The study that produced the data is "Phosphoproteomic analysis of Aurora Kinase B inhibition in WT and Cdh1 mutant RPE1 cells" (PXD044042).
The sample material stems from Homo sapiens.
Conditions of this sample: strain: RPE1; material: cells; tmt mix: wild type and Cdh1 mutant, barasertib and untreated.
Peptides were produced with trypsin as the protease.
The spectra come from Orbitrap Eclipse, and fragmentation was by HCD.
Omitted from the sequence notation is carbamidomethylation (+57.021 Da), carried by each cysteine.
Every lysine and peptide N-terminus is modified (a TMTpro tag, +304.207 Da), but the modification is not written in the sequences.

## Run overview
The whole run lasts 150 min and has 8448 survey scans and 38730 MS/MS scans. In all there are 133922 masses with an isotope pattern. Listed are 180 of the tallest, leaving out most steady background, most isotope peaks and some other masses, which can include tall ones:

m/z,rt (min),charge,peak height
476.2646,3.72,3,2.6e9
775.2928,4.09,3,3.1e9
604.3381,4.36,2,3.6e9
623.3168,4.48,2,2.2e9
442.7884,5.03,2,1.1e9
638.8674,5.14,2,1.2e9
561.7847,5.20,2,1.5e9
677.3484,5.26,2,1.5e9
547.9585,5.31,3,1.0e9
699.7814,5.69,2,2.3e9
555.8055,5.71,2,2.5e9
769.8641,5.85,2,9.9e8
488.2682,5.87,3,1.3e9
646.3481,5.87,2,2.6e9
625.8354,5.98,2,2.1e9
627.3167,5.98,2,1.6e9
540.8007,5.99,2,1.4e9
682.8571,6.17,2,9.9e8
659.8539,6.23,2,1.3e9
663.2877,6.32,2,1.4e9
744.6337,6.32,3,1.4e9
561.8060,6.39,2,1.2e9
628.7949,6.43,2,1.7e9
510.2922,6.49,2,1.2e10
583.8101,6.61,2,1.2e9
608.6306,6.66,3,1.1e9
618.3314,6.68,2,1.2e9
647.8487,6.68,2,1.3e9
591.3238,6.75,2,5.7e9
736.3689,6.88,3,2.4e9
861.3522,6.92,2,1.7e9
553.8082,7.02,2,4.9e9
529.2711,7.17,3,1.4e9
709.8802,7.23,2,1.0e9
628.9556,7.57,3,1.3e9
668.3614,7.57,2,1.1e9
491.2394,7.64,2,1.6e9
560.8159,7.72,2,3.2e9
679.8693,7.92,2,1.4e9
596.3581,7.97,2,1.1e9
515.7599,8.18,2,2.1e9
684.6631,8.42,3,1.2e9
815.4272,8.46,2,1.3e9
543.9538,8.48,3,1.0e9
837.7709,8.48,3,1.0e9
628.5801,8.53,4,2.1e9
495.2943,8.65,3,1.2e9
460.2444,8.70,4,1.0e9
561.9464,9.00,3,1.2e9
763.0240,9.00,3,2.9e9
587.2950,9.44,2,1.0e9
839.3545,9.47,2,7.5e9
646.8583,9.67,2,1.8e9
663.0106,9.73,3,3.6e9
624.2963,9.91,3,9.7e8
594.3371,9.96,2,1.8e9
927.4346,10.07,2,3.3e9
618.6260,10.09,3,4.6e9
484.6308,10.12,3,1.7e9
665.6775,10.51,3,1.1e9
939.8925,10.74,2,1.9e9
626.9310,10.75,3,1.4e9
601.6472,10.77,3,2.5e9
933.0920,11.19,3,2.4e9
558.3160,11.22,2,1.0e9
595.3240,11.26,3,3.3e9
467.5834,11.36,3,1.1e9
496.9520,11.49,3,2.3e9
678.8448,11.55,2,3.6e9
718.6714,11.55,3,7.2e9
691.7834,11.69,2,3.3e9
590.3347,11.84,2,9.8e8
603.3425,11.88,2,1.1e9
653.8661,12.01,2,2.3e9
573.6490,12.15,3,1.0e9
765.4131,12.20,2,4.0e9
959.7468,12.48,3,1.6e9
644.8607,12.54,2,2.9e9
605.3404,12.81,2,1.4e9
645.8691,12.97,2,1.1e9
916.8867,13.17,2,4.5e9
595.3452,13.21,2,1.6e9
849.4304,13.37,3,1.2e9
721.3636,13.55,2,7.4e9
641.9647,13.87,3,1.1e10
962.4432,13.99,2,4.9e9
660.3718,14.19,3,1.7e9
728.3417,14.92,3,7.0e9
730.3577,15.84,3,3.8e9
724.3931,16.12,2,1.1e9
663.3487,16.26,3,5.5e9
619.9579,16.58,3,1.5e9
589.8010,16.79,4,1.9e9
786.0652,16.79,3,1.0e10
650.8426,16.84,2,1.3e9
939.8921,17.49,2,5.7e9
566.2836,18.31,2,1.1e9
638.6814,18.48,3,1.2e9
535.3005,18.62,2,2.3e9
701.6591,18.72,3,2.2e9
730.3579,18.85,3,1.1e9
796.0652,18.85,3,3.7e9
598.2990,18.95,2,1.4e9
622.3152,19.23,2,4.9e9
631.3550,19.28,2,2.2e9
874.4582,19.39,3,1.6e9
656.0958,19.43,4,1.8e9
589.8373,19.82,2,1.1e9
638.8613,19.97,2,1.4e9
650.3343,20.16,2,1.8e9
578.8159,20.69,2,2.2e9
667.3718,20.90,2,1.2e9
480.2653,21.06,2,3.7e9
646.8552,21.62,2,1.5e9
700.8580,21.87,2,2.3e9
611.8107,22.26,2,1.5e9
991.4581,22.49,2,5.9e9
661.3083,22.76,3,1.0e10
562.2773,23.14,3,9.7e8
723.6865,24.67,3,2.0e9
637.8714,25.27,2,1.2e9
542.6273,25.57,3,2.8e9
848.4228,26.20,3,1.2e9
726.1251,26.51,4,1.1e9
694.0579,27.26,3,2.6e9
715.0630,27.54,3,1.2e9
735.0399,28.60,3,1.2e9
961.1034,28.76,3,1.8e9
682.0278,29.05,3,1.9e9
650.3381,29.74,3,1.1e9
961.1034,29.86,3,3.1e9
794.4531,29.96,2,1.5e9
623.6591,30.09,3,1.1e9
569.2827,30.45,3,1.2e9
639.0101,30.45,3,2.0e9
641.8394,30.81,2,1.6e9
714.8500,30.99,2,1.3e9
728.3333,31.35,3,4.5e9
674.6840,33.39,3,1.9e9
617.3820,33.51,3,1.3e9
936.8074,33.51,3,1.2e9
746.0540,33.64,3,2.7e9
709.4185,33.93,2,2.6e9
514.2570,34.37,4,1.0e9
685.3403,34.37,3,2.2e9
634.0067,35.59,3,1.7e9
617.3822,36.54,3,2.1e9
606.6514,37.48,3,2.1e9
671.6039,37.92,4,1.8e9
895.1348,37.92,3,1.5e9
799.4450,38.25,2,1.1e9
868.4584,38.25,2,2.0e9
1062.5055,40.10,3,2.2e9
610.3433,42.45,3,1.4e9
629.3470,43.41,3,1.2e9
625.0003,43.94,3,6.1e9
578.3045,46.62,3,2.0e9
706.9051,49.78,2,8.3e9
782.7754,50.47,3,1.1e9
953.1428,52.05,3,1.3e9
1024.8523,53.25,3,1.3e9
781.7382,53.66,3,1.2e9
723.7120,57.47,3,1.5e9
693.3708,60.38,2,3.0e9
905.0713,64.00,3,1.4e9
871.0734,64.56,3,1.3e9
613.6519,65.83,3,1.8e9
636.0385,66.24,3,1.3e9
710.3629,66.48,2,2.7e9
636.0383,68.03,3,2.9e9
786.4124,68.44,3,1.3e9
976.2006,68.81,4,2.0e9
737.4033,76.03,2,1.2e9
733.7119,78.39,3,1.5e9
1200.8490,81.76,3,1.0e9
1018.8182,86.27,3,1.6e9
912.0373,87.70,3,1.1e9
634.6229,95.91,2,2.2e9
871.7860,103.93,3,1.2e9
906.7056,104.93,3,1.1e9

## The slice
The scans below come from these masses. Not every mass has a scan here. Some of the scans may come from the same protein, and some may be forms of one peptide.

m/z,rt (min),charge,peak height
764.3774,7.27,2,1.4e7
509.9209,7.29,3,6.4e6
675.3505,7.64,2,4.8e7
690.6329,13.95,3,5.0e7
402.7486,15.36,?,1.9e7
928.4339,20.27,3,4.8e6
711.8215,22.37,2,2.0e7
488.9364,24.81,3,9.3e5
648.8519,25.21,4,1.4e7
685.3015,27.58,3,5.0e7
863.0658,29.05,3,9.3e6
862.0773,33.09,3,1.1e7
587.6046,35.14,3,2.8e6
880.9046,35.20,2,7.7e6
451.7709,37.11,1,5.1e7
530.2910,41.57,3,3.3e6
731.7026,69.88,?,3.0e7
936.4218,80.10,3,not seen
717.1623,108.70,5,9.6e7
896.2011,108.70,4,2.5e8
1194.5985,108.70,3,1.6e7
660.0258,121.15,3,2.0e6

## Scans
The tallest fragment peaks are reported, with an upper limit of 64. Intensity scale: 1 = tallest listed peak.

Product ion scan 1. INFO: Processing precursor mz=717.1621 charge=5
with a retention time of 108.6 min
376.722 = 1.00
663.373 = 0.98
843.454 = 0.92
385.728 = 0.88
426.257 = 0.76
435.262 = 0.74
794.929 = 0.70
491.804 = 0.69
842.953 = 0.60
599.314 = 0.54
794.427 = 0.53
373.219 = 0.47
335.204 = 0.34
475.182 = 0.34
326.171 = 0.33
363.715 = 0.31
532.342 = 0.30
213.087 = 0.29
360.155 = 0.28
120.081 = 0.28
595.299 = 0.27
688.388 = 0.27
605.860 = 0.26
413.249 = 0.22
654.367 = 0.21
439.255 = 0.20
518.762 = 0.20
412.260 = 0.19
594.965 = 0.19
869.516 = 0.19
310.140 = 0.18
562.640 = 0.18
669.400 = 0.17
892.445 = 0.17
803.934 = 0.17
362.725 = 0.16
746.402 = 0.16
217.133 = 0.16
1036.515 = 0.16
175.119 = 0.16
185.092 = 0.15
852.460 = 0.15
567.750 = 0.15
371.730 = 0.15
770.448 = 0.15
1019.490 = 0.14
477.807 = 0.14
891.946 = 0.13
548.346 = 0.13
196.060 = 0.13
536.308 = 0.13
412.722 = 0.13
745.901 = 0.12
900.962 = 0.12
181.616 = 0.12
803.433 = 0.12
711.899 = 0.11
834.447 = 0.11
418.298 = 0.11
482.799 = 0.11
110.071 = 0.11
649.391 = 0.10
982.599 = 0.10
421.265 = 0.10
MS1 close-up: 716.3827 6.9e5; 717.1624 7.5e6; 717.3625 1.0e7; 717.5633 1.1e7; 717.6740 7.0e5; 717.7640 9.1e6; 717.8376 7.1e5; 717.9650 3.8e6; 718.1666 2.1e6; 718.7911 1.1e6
Annotation: 175.119 (y1) | 373.219 (y3) | 599.314 (y5) | 567.750 (y9^2) | 891.946 (y15^2) | 594.965 (y15^3) | 418.298 (b1) | 532.342 (b2) | 669.400 (b3) | 335.204 (b3^2) | 770.448 (b4) | 385.728 (b4^2) | 869.516 (b5) | 435.262 (b5^2) | 982.599 (b6) | 491.804 (b6^2) | 548.346 (b7^2) | 605.860 (b8^2) | 663.373 (b9^2) | 711.899 (b10^2) | 842.953 (b12^2) | 412.722 (y7-98^2) | 1036.515 (y9-98) | 518.762 (y9-98^2) | 688.388 (y12-98^2) | 745.901 (y13-98^2) | 794.427 (y14-98^2) | 376.722 (b4-18^2) | 426.257 (b5-18^2) | 482.799 (b6-18^2) | 654.367 (b9-18^2) | 185.092 (internal DP-28) | 213.087 (internal DP) | 310.140 (internal DPP) | 326.171 (internal PDL) | 360.155 (internal DPF) | 439.255 (internal PDLL) | 475.182 (internal DDPF) | 536.308 (internal PPDLL) | 649.391 (internal PPDLLI) | 110.071 (immonium H) | 120.081 (immonium F) | 595.299 (y15^3 13C) | 746.402 (y13-98^2 13C) | 794.929 (y14-98^2 13C) | 843.454 (b12^2 13C) | 892.445 (y15^2 13C)
Hits:
* INHTVILDDPFDDPPDLLIPDRS[Phospho]PEPTR (confidence 0.99)
From: Peptidyl-prolyl cis-trans isomerase-like 4 (PPIL4, Q8WUA2)

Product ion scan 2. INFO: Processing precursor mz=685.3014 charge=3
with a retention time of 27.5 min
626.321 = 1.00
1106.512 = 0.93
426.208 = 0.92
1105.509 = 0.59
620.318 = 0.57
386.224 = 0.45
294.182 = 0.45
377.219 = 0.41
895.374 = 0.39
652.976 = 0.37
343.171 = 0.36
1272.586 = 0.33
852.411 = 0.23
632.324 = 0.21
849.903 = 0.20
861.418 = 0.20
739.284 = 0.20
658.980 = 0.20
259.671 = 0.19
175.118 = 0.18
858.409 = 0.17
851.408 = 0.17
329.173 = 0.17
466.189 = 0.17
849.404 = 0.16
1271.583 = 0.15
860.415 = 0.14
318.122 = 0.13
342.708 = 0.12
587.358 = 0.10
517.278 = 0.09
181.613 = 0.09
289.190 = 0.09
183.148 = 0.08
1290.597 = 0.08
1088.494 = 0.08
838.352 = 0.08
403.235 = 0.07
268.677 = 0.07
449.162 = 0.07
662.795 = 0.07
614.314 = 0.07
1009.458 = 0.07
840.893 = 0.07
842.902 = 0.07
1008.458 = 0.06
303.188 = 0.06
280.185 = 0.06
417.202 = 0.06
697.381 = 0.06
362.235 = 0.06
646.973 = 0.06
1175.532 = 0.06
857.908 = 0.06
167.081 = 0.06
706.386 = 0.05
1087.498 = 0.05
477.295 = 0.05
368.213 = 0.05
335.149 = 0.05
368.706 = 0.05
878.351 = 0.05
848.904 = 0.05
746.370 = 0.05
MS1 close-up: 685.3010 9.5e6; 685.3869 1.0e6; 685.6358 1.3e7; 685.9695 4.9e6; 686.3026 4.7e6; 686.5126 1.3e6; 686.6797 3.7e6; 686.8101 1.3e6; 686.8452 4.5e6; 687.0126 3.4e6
Annotation: 175.118 (y1) | 335.149 (y2) | 466.189 (y3) | 739.284 (y6) | 838.352 (y7) | 895.374 (y8) | 1008.458 (y9) | 1105.509 (y10) | 362.235 (b1) | 259.671 (b2^2) | 343.171 (b3^2) | 318.122 (y2-17) | 449.162 (y3-17) | 878.351 (y8-17) | 1087.498 (y10-18) | 1271.583 (y12-98) | 587.358 (b3-98) | 294.182 (b3-98^2) | 342.708 (b4-98^2) | 851.408 (b5-98) | 426.208 (b5-98^2) | 1009.458 (y9 13C)
Hits:
* GRS[Phospho]PS[Phospho]PIGVGSEMCR (confidence 0.99)
From: Microtubule cross-linking factor 1 (MTCL1, Q9Y4B5)

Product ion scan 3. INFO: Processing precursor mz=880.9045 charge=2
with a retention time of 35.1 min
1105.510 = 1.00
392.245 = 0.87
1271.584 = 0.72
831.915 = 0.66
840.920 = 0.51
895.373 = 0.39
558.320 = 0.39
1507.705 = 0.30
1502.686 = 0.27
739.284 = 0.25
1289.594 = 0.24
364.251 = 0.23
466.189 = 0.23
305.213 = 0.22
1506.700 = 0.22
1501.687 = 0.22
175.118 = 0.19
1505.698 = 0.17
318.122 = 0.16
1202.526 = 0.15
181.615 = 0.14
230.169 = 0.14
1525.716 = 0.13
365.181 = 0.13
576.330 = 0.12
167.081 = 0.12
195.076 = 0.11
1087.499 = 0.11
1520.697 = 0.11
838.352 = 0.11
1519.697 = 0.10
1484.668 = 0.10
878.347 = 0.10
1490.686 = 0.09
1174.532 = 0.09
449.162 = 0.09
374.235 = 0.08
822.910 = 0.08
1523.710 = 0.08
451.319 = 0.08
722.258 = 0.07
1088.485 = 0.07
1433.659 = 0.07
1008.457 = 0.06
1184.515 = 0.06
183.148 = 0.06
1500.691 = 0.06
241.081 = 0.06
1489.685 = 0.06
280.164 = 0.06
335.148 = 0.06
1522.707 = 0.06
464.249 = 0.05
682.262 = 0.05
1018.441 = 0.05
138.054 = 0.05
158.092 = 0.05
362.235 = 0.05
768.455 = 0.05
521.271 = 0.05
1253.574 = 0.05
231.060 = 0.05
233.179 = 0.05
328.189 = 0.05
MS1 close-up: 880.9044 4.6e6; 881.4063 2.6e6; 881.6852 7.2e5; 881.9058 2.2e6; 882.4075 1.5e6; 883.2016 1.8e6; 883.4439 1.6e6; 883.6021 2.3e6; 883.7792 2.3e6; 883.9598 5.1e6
Against scan 2, this peptide measures about 293.09 Da lighter. Recurring here: that scan's y1, y2, y3, y6, y7, y8, y9 and y10.
Annotation: 175.118 (y1) | 335.148 (y2) | 466.189 (y3) | 682.262 (y5) | 739.284 (y6) | 838.352 (y7) | 895.373 (y8) | 1008.457 (y9) | 1105.510 (y10) | 392.245 (b1) | 158.092 (y1-17) | 318.122 (y2-17) | 449.162 (y3-17) | 722.258 (y6-17) | 878.347 (y8-17) | 1087.499 (y10-18) | 1088.485 (y10-17) | 1174.532 (y11-98) | 1271.584 (y12-98) | 558.320 (b3-98) | 768.455 (b5-98) | 364.251 (a1) | 831.915 (prec-98^2) | 305.213 (tag ion)
Hits:
* SPS[Phospho]PIGVGSEMCR (confidence 0.98)
From: Microtubule cross-linking factor 1 (MTCL1, Q9Y4B5)

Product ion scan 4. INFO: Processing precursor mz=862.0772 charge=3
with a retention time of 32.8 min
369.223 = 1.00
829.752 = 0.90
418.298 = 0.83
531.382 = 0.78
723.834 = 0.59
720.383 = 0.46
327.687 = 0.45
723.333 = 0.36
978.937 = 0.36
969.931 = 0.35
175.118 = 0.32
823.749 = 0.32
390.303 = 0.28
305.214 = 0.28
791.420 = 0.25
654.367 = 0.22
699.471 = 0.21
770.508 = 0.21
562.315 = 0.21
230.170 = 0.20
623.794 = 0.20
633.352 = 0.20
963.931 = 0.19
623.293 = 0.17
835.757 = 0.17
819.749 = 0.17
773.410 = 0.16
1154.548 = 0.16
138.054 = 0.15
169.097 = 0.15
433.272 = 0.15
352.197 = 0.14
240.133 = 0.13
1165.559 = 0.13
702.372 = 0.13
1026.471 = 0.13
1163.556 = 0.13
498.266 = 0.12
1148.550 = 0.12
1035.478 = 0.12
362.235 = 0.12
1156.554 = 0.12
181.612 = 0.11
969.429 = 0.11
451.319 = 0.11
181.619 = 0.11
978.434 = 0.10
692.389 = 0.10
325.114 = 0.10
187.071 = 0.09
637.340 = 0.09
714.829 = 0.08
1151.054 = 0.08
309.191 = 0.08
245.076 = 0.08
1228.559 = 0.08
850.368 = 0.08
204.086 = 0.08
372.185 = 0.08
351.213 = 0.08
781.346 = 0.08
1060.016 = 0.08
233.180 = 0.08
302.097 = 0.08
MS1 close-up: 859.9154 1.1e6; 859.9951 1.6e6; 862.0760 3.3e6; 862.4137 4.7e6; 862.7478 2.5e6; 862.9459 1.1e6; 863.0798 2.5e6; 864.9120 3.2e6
Annotation: 175.118 (y1) | 369.223 (y3) | 498.266 (y4) | 654.367 (y5) | 327.687 (y5^2) | 623.293 (y12^2) | 723.333 (y14^2) | 418.298 (b1) | 531.382 (b2) | 699.471 (b4) | 770.508 (b5) | 351.213 (y3-18) | 352.197 (y3-17) | 637.340 (y5-17) | 1228.559 (y12-17) | 978.434 (y20-98^2) | 1035.478 (b18-17^2) | 390.303 (a1) | 169.097 (internal PA) | 187.071 (internal DA) | 240.133 (internal PAA) | 305.214 (tag ion) | 623.794 (y12^2 13C) | 723.834 (y14^2 13C)
Hits:
* LLPAAS[Phospho]SDAESGTGSSDREPPR (confidence 0.55)
* LLPAASS[Phospho]DAESGTGSSDREPPR (confidence 0.35)
From: Microtubule cross-linking factor 1 (MTCL1, Q9Y4B5)

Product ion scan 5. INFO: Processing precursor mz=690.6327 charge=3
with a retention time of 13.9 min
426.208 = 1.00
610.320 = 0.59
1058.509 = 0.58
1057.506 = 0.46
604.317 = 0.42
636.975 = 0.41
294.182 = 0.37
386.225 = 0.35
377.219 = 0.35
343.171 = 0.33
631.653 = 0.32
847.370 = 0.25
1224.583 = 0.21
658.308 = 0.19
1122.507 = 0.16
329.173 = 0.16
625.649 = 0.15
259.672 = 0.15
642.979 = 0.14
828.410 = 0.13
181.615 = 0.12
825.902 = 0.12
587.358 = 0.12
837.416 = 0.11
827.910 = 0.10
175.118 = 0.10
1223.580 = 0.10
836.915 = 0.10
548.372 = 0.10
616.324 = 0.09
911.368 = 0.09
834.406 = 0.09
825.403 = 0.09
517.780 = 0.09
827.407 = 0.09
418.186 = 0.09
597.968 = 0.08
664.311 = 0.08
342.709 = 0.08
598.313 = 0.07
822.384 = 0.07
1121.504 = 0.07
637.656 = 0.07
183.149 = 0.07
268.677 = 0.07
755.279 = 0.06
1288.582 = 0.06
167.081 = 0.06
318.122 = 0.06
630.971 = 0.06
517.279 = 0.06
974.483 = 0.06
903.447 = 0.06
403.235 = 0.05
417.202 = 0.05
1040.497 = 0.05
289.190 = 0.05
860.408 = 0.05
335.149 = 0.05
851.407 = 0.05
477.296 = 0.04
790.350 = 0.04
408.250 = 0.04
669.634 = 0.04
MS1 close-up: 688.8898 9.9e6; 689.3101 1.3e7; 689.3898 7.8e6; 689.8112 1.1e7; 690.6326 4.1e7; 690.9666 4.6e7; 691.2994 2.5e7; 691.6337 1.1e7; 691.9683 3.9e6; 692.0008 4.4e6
Compared with scan 2, the neutral mass is about 15.99 Da heavier. The peaks in common include that scan's b2^2, b3^2, y1 and y2. Moved by the same mass: that scan's y6 to 755.279, y8 to 911.368, y10 to 1121.504.
Annotation: 175.118 (y1) | 335.149 (y2) | 755.279 (y6) | 911.368 (y8) | 1121.504 (y10) | 259.672 (b2^2) | 343.171 (b3^2) | 658.308 (b9^2) | 318.122 (y2-17) | 418.186 (y3-64) | 790.350 (y7-64) | 847.370 (y8-64) | 1057.506 (y10-64) | 587.358 (b3-98) | 294.182 (b3-98^2) | 342.709 (b4-98^2) | 851.407 (b5-98) | 426.208 (b5-98^2) | 1058.509 (y10-64 13C)
Hits:
* GRS[Phospho]PS[Phospho]PIGVGSEM[Oxidation]CR (confidence 0.99)
From: Microtubule cross-linking factor 1 (MTCL1, Q9Y4B5)

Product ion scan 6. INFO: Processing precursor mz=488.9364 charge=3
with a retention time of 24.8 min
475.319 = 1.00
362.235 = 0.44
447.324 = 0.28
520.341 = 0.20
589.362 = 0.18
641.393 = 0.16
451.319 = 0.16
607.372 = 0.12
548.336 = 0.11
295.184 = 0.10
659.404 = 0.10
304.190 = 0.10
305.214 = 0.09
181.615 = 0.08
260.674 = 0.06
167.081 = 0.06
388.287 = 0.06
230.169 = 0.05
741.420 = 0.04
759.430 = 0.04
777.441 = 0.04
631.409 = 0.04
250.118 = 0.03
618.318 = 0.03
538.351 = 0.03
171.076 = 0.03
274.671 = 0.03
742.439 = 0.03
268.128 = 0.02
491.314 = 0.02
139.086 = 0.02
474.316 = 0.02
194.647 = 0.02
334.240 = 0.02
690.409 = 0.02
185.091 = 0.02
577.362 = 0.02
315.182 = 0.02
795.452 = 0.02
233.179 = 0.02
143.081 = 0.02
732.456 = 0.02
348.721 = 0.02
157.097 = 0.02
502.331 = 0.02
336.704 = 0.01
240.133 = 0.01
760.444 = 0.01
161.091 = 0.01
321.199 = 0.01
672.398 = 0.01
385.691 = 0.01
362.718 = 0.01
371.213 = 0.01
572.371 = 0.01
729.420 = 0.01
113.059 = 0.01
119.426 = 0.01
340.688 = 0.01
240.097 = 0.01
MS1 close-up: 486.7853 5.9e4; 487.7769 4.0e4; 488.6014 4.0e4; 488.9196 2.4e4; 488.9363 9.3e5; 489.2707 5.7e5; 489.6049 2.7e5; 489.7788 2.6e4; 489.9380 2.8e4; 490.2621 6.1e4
Annotation: 451.319 (y1) | 618.318 (y2) | 362.235 (b1) | 475.319 (b2) | 572.371 (b3) | 659.404 (b4) | 760.444 (b5) | 520.341 (y2-98) | 260.674 (y2-98^2) | 607.372 (y3-98) | 304.190 (y3-98^2) | 795.452 (y5-98) | 641.393 (b4-18) | 742.439 (b5-18) | 334.240 (a1) | 447.324 (a2) | 631.409 (a4) | 732.456 (a5) | 157.097 (internal PS-28) | 167.081 (internal PS-18) | 185.091 (internal PS) | 305.214 (tag ion)
Hits:
* GLPSTSS[Phospho]K (confidence 0.98)
From: Microtubule cross-linking factor 1 (MTCL1, Q9Y4B5)

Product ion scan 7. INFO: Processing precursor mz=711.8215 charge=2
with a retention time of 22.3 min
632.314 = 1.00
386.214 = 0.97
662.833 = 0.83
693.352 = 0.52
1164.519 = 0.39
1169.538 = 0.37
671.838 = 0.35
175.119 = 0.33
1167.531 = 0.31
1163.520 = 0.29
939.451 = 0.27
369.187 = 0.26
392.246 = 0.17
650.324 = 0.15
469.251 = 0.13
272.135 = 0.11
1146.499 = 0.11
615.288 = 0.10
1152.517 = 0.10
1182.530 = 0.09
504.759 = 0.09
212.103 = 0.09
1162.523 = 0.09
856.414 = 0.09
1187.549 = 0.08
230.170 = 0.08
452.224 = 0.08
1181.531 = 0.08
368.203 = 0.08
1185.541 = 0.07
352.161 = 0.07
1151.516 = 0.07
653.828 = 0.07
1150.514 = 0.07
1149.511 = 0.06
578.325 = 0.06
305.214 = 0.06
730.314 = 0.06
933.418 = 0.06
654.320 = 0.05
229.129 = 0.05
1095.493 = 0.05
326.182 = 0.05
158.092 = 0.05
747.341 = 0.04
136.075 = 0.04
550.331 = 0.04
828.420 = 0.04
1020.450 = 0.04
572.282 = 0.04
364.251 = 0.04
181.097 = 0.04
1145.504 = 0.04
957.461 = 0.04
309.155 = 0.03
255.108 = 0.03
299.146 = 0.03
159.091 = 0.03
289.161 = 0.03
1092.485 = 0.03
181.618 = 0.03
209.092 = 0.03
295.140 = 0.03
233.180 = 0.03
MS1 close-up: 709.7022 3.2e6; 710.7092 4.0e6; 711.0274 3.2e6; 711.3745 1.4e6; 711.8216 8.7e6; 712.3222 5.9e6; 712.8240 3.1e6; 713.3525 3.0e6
Annotation: 175.119 (y1) | 289.161 (y2) | 386.214 (y3) | 392.246 (b1) | 578.325 (b2) | 693.352 (b3) | 856.414 (b4) | 158.092 (y1-17) | 272.135 (y2-17) | 368.203 (y3-18) | 369.187 (y3-17) | 469.251 (y4-98) | 632.314 (y5-98) | 747.341 (y6-98) | 933.418 (y7-98) | 939.451 (b5-98) | 364.251 (a1) | 550.331 (a2) | 828.420 (a4) | 662.833 (prec-98^2) | 212.103 (internal PN) | 136.075 (immonium Y) | 159.091 (immonium W) | 305.214 (tag ion)
Hits:
* SWDYT[Phospho]PNR (confidence 0.99)
From: Microtubule cross-linking factor 1 (MTCL1, Q9Y4B5)

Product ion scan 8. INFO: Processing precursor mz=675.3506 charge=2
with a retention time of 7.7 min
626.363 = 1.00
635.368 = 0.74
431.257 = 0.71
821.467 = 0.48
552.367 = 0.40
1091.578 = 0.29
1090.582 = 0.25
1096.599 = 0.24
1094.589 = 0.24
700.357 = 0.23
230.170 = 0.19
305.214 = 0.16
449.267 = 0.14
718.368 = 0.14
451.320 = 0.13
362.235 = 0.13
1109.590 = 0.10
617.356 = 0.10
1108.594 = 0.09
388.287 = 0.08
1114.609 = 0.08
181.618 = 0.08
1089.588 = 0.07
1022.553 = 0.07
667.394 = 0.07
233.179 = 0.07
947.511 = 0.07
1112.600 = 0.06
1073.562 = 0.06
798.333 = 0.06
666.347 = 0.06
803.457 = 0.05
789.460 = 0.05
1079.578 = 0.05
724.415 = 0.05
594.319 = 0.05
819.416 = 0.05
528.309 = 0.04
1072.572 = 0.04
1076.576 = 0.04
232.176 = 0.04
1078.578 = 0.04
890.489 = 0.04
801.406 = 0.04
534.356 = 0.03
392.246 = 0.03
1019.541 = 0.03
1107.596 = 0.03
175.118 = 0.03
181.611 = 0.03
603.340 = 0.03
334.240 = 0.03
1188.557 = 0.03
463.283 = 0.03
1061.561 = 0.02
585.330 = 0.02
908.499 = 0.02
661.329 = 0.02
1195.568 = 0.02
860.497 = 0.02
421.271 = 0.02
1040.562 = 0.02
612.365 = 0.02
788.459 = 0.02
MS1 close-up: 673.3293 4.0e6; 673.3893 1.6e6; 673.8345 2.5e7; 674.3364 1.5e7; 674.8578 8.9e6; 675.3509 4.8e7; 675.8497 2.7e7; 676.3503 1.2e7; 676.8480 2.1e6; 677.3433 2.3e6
Annotation: 451.320 (y1) | 552.367 (y2) | 667.394 (y3) | 724.415 (y4) | 821.467 (y5) | 362.235 (b1) | 798.333 (b5) | 534.356 (y2-18) | 803.457 (y5-18) | 890.489 (y6-98) | 431.257 (b2-98) | 528.309 (b3-98) | 585.330 (b4-98) | 700.357 (b5-98) | 801.406 (b6-98) | 334.240 (a1) | 626.363 (prec-98^2) | 666.347 (prec-18^2) | 305.214 (tag ion)
Hits:
* GS[Phospho]PGDTK (confidence 0.99)
From: Microtubule cross-linking factor 1 (MTCL1, Q9Y4B5)

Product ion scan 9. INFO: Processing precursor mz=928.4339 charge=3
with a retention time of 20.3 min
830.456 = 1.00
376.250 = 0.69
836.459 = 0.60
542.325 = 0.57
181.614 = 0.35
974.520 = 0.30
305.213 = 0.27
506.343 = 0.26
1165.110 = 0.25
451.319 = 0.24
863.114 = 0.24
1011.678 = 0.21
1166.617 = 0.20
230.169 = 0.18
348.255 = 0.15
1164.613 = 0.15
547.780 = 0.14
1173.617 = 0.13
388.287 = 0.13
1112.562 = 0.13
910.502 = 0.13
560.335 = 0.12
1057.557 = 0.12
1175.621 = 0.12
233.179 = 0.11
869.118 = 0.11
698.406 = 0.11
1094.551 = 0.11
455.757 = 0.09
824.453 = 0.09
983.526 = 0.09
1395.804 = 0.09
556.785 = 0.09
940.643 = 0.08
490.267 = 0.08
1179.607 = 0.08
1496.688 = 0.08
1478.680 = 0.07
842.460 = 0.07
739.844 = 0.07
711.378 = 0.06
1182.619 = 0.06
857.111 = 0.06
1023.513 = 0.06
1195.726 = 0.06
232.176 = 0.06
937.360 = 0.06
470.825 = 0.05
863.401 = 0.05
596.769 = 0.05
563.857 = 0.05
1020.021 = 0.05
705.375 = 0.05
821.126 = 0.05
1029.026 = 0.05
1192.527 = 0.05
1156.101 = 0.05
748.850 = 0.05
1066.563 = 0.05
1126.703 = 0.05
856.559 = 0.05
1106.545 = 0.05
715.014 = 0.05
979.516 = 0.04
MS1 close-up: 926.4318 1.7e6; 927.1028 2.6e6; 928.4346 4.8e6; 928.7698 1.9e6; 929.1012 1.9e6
Annotation: 451.319 (y1) | 940.643 (y3) | 470.825 (y3^2) | 1011.678 (y4) | 506.343 (y4^2) | 1126.703 (y5) | 563.857 (y5^2) | 376.250 (b1) | 1195.726 (y6-98) | 1395.804 (y8-98) | 698.406 (y8-98^2) | 1023.513 (y13-98^2) | 542.325 (b3-98) | 910.502 (b6-98) | 455.757 (b6-98^2) | 1192.527 (b8-98) | 596.769 (b8-98^2) | 348.255 (a1) | 305.213 (tag ion)
Hits:
* APS[Phospho]PRDS[Phospho]DAES[Phospho]DAGKK (confidence 0.85)
From: Microtubule cross-linking factor 1 (MTCL1, Q9Y4B5)

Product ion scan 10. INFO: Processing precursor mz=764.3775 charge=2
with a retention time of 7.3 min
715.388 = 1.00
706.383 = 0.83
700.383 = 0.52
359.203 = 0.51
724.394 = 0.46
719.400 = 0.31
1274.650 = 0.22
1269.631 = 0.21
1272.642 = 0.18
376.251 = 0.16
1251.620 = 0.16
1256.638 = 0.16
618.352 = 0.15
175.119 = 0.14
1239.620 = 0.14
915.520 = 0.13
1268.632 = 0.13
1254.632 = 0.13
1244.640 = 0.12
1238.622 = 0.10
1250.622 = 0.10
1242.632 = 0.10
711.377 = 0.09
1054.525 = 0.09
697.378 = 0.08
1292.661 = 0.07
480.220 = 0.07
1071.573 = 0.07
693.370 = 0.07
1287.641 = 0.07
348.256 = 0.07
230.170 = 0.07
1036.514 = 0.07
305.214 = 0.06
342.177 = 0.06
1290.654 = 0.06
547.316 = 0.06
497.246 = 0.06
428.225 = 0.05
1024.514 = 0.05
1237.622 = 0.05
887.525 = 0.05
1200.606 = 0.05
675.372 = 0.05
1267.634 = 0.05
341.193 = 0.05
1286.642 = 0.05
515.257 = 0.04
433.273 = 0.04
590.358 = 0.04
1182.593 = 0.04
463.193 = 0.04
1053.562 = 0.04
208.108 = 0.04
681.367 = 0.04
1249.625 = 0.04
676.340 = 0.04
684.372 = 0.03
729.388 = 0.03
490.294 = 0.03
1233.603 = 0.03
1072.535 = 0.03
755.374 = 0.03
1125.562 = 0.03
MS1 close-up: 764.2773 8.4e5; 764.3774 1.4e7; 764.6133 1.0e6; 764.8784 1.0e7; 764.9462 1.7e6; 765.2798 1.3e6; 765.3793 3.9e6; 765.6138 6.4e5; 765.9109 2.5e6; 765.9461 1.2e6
Annotation: 175.119 (y1) | 359.203 (y3) | 376.251 (b1) | 433.273 (b2) | 490.294 (b3) | 547.316 (b4) | 618.352 (b5) | 719.400 (b6) | 915.520 (b8) | 341.193 (y3-18) | 342.177 (y3-17) | 428.225 (y4-98) | 515.257 (y5-98) | 711.377 (y7-98) | 1054.525 (y12-98) | 1071.573 (b10-98) | 348.256 (a1) | 590.358 (a5) | 887.525 (a8) | 715.388 (prec-98^2) | 755.374 (prec-18^2) | 305.214 (tag ion)
Hits:
* AGGGATPVSS[Phospho]PSR (confidence 0.98)
From: Microtubule cross-linking factor 1 (MTCL1, Q9Y4B5)

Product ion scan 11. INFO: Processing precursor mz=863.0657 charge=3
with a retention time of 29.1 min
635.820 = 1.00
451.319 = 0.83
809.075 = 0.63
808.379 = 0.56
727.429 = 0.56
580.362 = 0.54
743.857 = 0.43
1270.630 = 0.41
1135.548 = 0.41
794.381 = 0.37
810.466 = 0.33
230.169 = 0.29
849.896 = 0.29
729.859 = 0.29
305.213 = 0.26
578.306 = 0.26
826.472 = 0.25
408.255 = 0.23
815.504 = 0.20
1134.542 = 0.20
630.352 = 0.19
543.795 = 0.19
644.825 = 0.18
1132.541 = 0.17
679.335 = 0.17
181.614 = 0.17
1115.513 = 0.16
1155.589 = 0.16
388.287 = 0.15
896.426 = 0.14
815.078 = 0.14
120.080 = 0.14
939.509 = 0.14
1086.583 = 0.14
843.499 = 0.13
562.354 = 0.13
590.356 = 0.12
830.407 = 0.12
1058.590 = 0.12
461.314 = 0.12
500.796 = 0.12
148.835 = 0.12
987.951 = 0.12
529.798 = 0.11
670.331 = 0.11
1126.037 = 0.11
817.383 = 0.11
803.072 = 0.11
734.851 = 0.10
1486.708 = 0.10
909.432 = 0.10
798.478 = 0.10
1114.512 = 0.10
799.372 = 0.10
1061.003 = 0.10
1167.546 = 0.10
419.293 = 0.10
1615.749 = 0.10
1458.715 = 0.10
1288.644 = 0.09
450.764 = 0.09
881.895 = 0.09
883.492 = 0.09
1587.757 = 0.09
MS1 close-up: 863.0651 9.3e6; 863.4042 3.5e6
Annotation: 451.319 (y1) | 580.362 (y2) | 727.429 (y3) | 1132.541 (y6) | 461.314 (b1) | 590.356 (b2) | 843.499 (b5) | 450.764 (b6^2) | 1086.583 (b8) | 543.795 (b8^2) | 562.354 (y2-18) | 810.466 (y4-64) | 939.509 (y5-64) | 1115.513 (y6-17) | 1155.589 (y7-64) | 630.352 (b3-17) | 826.472 (b5-17) | 883.492 (b6-17) | 578.306 (b9-98^2) | 1270.630 (b10-98) | 635.820 (b10-98^2) | 679.335 (b11-98^2) | 1486.708 (b12-98) | 743.857 (b12-98^2) | 1615.749 (b13-98) | 808.379 (b13-98^2) | 881.895 (b14-98^2) | 815.504 (a5) | 1058.590 (a8) | 830.407 (prec-98^3) | 120.080 (immonium F) | 305.213 (tag ion)
Hits:
* REGPVGGES[Phospho]DSEEM[Oxidation]FEK (confidence 0.70)
* REGPVGGESDS[Phospho]EEM[Oxidation]FEK (confidence 0.30)
From: Microtubule cross-linking factor 1 (MTCL1, Q9Y4B5)

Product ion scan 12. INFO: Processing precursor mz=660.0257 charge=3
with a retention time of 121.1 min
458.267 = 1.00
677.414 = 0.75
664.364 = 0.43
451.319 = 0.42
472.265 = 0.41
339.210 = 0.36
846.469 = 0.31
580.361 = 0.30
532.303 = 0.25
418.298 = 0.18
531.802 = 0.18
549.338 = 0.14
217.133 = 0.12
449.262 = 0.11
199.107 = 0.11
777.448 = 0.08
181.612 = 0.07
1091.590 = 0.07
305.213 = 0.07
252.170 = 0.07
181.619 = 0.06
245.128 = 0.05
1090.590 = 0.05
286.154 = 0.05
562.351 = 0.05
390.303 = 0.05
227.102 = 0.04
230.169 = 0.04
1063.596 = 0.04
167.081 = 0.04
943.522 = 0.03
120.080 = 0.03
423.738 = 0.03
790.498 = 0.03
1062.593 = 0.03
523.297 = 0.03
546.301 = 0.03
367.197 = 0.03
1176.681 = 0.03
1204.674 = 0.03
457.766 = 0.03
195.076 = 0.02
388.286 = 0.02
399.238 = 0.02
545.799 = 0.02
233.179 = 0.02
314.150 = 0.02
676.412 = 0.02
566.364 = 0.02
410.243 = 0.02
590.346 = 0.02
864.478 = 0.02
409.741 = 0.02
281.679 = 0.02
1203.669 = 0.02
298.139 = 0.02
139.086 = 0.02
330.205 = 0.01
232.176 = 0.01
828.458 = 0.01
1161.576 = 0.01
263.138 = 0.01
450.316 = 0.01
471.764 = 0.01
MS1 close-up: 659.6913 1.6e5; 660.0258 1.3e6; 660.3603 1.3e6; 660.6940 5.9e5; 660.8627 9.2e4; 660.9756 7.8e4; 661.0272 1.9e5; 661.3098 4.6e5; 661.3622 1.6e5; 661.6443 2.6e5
Annotation: 451.319 (y1) | 580.361 (y2) | 677.414 (y3) | 339.210 (y3^2) | 790.498 (y4) | 418.298 (b1) | 549.338 (b2) | 664.364 (b3) | 777.448 (b4) | 562.351 (y2-18) | 281.679 (y2-18^2) | 330.205 (y3-18^2) | 846.469 (b5-98) | 943.522 (b6-98) | 1090.590 (b7-98) | 1203.669 (b8-98) | 390.303 (a1) | 199.107 (internal PE-28) | 217.133 (internal PF-28) | 227.102 (internal PE) | 245.128 (internal PF) | 120.080 (immonium F) | 305.213 (tag ion)
Hits:
* LMDIS[Phospho]PFLPEK (confidence 0.99)
From: Microtubule cross-linking factor 1 (MTCL1, Q9Y4B5)

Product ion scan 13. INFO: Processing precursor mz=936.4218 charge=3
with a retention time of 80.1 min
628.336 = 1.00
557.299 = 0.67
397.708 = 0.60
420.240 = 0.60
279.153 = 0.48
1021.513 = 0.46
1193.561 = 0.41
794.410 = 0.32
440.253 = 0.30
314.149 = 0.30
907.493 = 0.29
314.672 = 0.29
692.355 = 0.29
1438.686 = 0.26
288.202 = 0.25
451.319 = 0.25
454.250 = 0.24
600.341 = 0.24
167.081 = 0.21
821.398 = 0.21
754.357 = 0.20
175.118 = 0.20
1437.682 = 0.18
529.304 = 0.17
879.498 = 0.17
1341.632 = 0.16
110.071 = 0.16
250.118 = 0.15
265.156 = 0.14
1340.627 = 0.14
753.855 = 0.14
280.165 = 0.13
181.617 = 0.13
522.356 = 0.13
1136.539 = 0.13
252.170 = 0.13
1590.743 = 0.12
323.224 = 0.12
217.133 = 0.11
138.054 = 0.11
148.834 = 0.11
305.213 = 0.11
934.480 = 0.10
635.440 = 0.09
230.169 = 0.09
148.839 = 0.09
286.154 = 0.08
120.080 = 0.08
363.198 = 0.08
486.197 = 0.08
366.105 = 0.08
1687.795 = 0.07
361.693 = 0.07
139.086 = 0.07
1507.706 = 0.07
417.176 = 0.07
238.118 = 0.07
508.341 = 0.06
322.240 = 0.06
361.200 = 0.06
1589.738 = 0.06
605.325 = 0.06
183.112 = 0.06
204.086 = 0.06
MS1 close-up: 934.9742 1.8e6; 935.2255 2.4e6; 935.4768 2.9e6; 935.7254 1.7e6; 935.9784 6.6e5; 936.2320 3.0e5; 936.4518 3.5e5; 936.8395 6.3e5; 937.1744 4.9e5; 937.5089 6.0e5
Annotation: 175.118 (y1) | 288.202 (y2) | 605.325 (y5) | 692.355 (y6) | 821.398 (y7) | 934.480 (y8) | 1021.513 (y9) | 1136.539 (y10) | 1193.561 (y11) | 1340.627 (y12) | 1437.682 (y13) | 420.240 (b1) | 557.299 (b2) | 279.153 (b2^2) | 628.336 (b3) | 314.672 (b3^2) | 363.198 (b4^2) | 753.855 (y14-98^2) | 794.410 (b5-98) | 397.708 (b5-98^2) | 907.493 (b6-98) | 454.250 (b6-98^2) | 529.304 (a2) | 600.341 (a3) | 366.105 (internal PTS[Phospho]) | 417.176 (internal PFGD) | 110.071 (immonium H) | 120.080 (immonium F) | 305.213 (tag ion) | 754.357 (y14-98^2 13C) | 1341.632 (y12 13C) | 1438.686 (y13 13C)
Hits:
* DHAPS[Phospho]IPTS[Phospho]PFGDSLESSTELR (confidence 0.95)
From: Microtubule cross-linking factor 1 (MTCL1, Q9Y4B5)

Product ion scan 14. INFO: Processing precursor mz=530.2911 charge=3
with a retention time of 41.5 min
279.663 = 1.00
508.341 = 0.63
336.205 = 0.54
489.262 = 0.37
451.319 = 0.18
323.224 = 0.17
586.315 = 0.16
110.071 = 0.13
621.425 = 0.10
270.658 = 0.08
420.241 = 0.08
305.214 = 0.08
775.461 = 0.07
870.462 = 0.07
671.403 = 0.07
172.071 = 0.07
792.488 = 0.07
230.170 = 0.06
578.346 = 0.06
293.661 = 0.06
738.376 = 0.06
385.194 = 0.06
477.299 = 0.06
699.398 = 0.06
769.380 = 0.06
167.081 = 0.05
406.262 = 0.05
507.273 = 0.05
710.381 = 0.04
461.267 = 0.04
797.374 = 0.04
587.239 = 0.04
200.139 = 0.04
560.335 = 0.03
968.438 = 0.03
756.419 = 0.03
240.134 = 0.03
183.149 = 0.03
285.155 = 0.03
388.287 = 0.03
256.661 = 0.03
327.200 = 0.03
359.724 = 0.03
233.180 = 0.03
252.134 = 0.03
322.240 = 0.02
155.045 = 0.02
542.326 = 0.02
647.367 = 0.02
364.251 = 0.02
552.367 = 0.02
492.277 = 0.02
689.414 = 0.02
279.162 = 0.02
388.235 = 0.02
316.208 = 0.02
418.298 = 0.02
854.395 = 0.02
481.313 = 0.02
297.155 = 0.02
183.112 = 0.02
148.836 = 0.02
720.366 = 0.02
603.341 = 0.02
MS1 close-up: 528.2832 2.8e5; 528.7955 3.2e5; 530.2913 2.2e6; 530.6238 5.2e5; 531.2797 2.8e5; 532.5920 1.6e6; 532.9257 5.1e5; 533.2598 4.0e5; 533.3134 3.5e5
Annotation: 451.319 (y1) | 508.341 (y2) | 621.425 (y3) | 792.488 (y5) | 420.241 (b1) | 587.239 (b2) | 797.374 (b4) | 854.395 (b5) | 968.438 (b6) | 359.724 (y4-17^2) | 775.461 (y5-17) | 388.235 (y5-17^2) | 489.262 (b2-98) | 586.315 (b3-98) | 699.398 (b4-98) | 756.419 (b5-98) | 870.462 (b6-98) | 769.380 (a4) | 285.155 (internal IGN) | 305.214 (tag ion)
Hits:
* DS[Phospho]PIGNLGK (confidence 0.99)
From: Microtubule cross-linking factor 1 (MTCL1, Q9Y4B5)

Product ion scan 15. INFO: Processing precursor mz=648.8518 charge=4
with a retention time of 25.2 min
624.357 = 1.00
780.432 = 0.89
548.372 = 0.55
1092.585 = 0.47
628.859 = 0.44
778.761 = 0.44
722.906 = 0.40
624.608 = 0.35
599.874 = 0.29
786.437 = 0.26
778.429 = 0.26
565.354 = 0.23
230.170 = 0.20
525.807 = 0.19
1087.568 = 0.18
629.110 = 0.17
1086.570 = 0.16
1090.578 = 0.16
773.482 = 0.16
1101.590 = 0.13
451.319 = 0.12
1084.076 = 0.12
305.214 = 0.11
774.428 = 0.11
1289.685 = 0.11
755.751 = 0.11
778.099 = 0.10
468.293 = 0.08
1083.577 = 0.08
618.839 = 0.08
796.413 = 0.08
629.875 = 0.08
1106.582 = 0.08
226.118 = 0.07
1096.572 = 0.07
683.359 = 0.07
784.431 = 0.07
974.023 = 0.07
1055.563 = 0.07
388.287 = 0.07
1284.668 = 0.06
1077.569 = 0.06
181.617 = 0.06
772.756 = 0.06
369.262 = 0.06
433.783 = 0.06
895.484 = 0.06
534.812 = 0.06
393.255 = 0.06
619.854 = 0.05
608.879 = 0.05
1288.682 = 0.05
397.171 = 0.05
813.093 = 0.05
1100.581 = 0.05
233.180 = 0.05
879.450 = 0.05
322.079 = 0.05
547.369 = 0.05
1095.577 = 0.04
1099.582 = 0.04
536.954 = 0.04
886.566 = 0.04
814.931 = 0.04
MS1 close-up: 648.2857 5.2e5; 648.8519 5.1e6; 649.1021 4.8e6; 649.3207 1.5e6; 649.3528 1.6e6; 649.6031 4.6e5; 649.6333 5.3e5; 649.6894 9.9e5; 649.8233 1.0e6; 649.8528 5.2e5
Annotation: 451.319 (y1) | 548.372 (y2) | 773.482 (y4) | 886.566 (y5) | 565.354 (y7^2) | 629.875 (y8^2) | 722.906 (y10^2) | 369.262 (b1^2) | 433.783 (b2^2) | 814.931 (y12-98^2) | 879.450 (y13-98^2) | 468.293 (b3-98^2) | 525.807 (b4-98^2) | 618.839 (b6-98^2) | 683.359 (b7-98^2) | 974.023 (b12-98^2) | 624.357 (prec-98^4) | 226.118 (internal PQ) | 305.214 (tag ion) | 624.608 (prec-98^4 13C)
Hits:
* KES[Phospho]DGEESRLPQPK (confidence 0.99)
From: Microtubule cross-linking factor 1 (MTCL1, Q9Y4B5)

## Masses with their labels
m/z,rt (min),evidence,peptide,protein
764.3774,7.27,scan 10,AGGGATPVSS[Phospho]PSR,MTCL1
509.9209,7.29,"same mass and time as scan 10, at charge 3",AGGGATPVSS[Phospho]PSR,MTCL1
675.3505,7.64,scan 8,GS[Phospho]PGDTK,MTCL1
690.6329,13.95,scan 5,GRS[Phospho]PS[Phospho]PIGVGSEM[Oxidation]CR,MTCL1
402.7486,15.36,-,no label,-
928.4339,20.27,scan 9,APS[Phospho]PRDS[Phospho]DAES[Phospho]DAGKK,MTCL1
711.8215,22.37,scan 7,SWDYT[Phospho]PNR,MTCL1
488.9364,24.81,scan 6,GLPSTSS[Phospho]K,MTCL1
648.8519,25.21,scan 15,KES[Phospho]DGEESRLPQPK,MTCL1
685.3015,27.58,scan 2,GRS[Phospho]PS[Phospho]PIGVGSEMCR,MTCL1
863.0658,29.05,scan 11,REGPVGGES[Phospho]DSEEM[Oxidation]FEK (site uncertain),MTCL1
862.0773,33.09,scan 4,LLPAAS[Phospho]SDAESGTGSSDREPPR (site uncertain),MTCL1
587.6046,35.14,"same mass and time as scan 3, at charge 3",SPS[Phospho]PIGVGSEMCR,MTCL1
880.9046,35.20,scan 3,SPS[Phospho]PIGVGSEMCR,MTCL1
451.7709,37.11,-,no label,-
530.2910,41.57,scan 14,DS[Phospho]PIGNLGK,MTCL1
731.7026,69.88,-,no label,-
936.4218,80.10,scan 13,DHAPS[Phospho]IPTS[Phospho]PFGDSLESSTELR,MTCL1
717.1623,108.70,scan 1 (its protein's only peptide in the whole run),INHTVILDDPFDDPPDLLIPDRS[Phospho]PEPTR,PPIL4 (rests on one peptide)
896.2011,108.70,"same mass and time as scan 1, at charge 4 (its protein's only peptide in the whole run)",INHTVILDDPFDDPPDLLIPDRS[Phospho]PEPTR,PPIL4 (rests on one peptide)
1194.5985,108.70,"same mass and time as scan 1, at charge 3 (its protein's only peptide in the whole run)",INHTVILDDPFDDPPDLLIPDRS[Phospho]PEPTR,PPIL4 (rests on one peptide)
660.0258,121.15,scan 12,LMDIS[Phospho]PFLPEK,MTCL1

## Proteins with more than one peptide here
- Scans 2, 3, 4, 5, 6, 7, 8, 9, 10, 11, 12, 13, 14 and 15: 13 peptides of Microtubule cross-linking factor 1 (MTCL1, Q9Y4B5). These scans cover residues 226-247, 614-635, 739-784, 922-930, 1395-1413, 1434-1441, 1540-1546, 1670-1682 and 1810-1824 of its 1905 residues.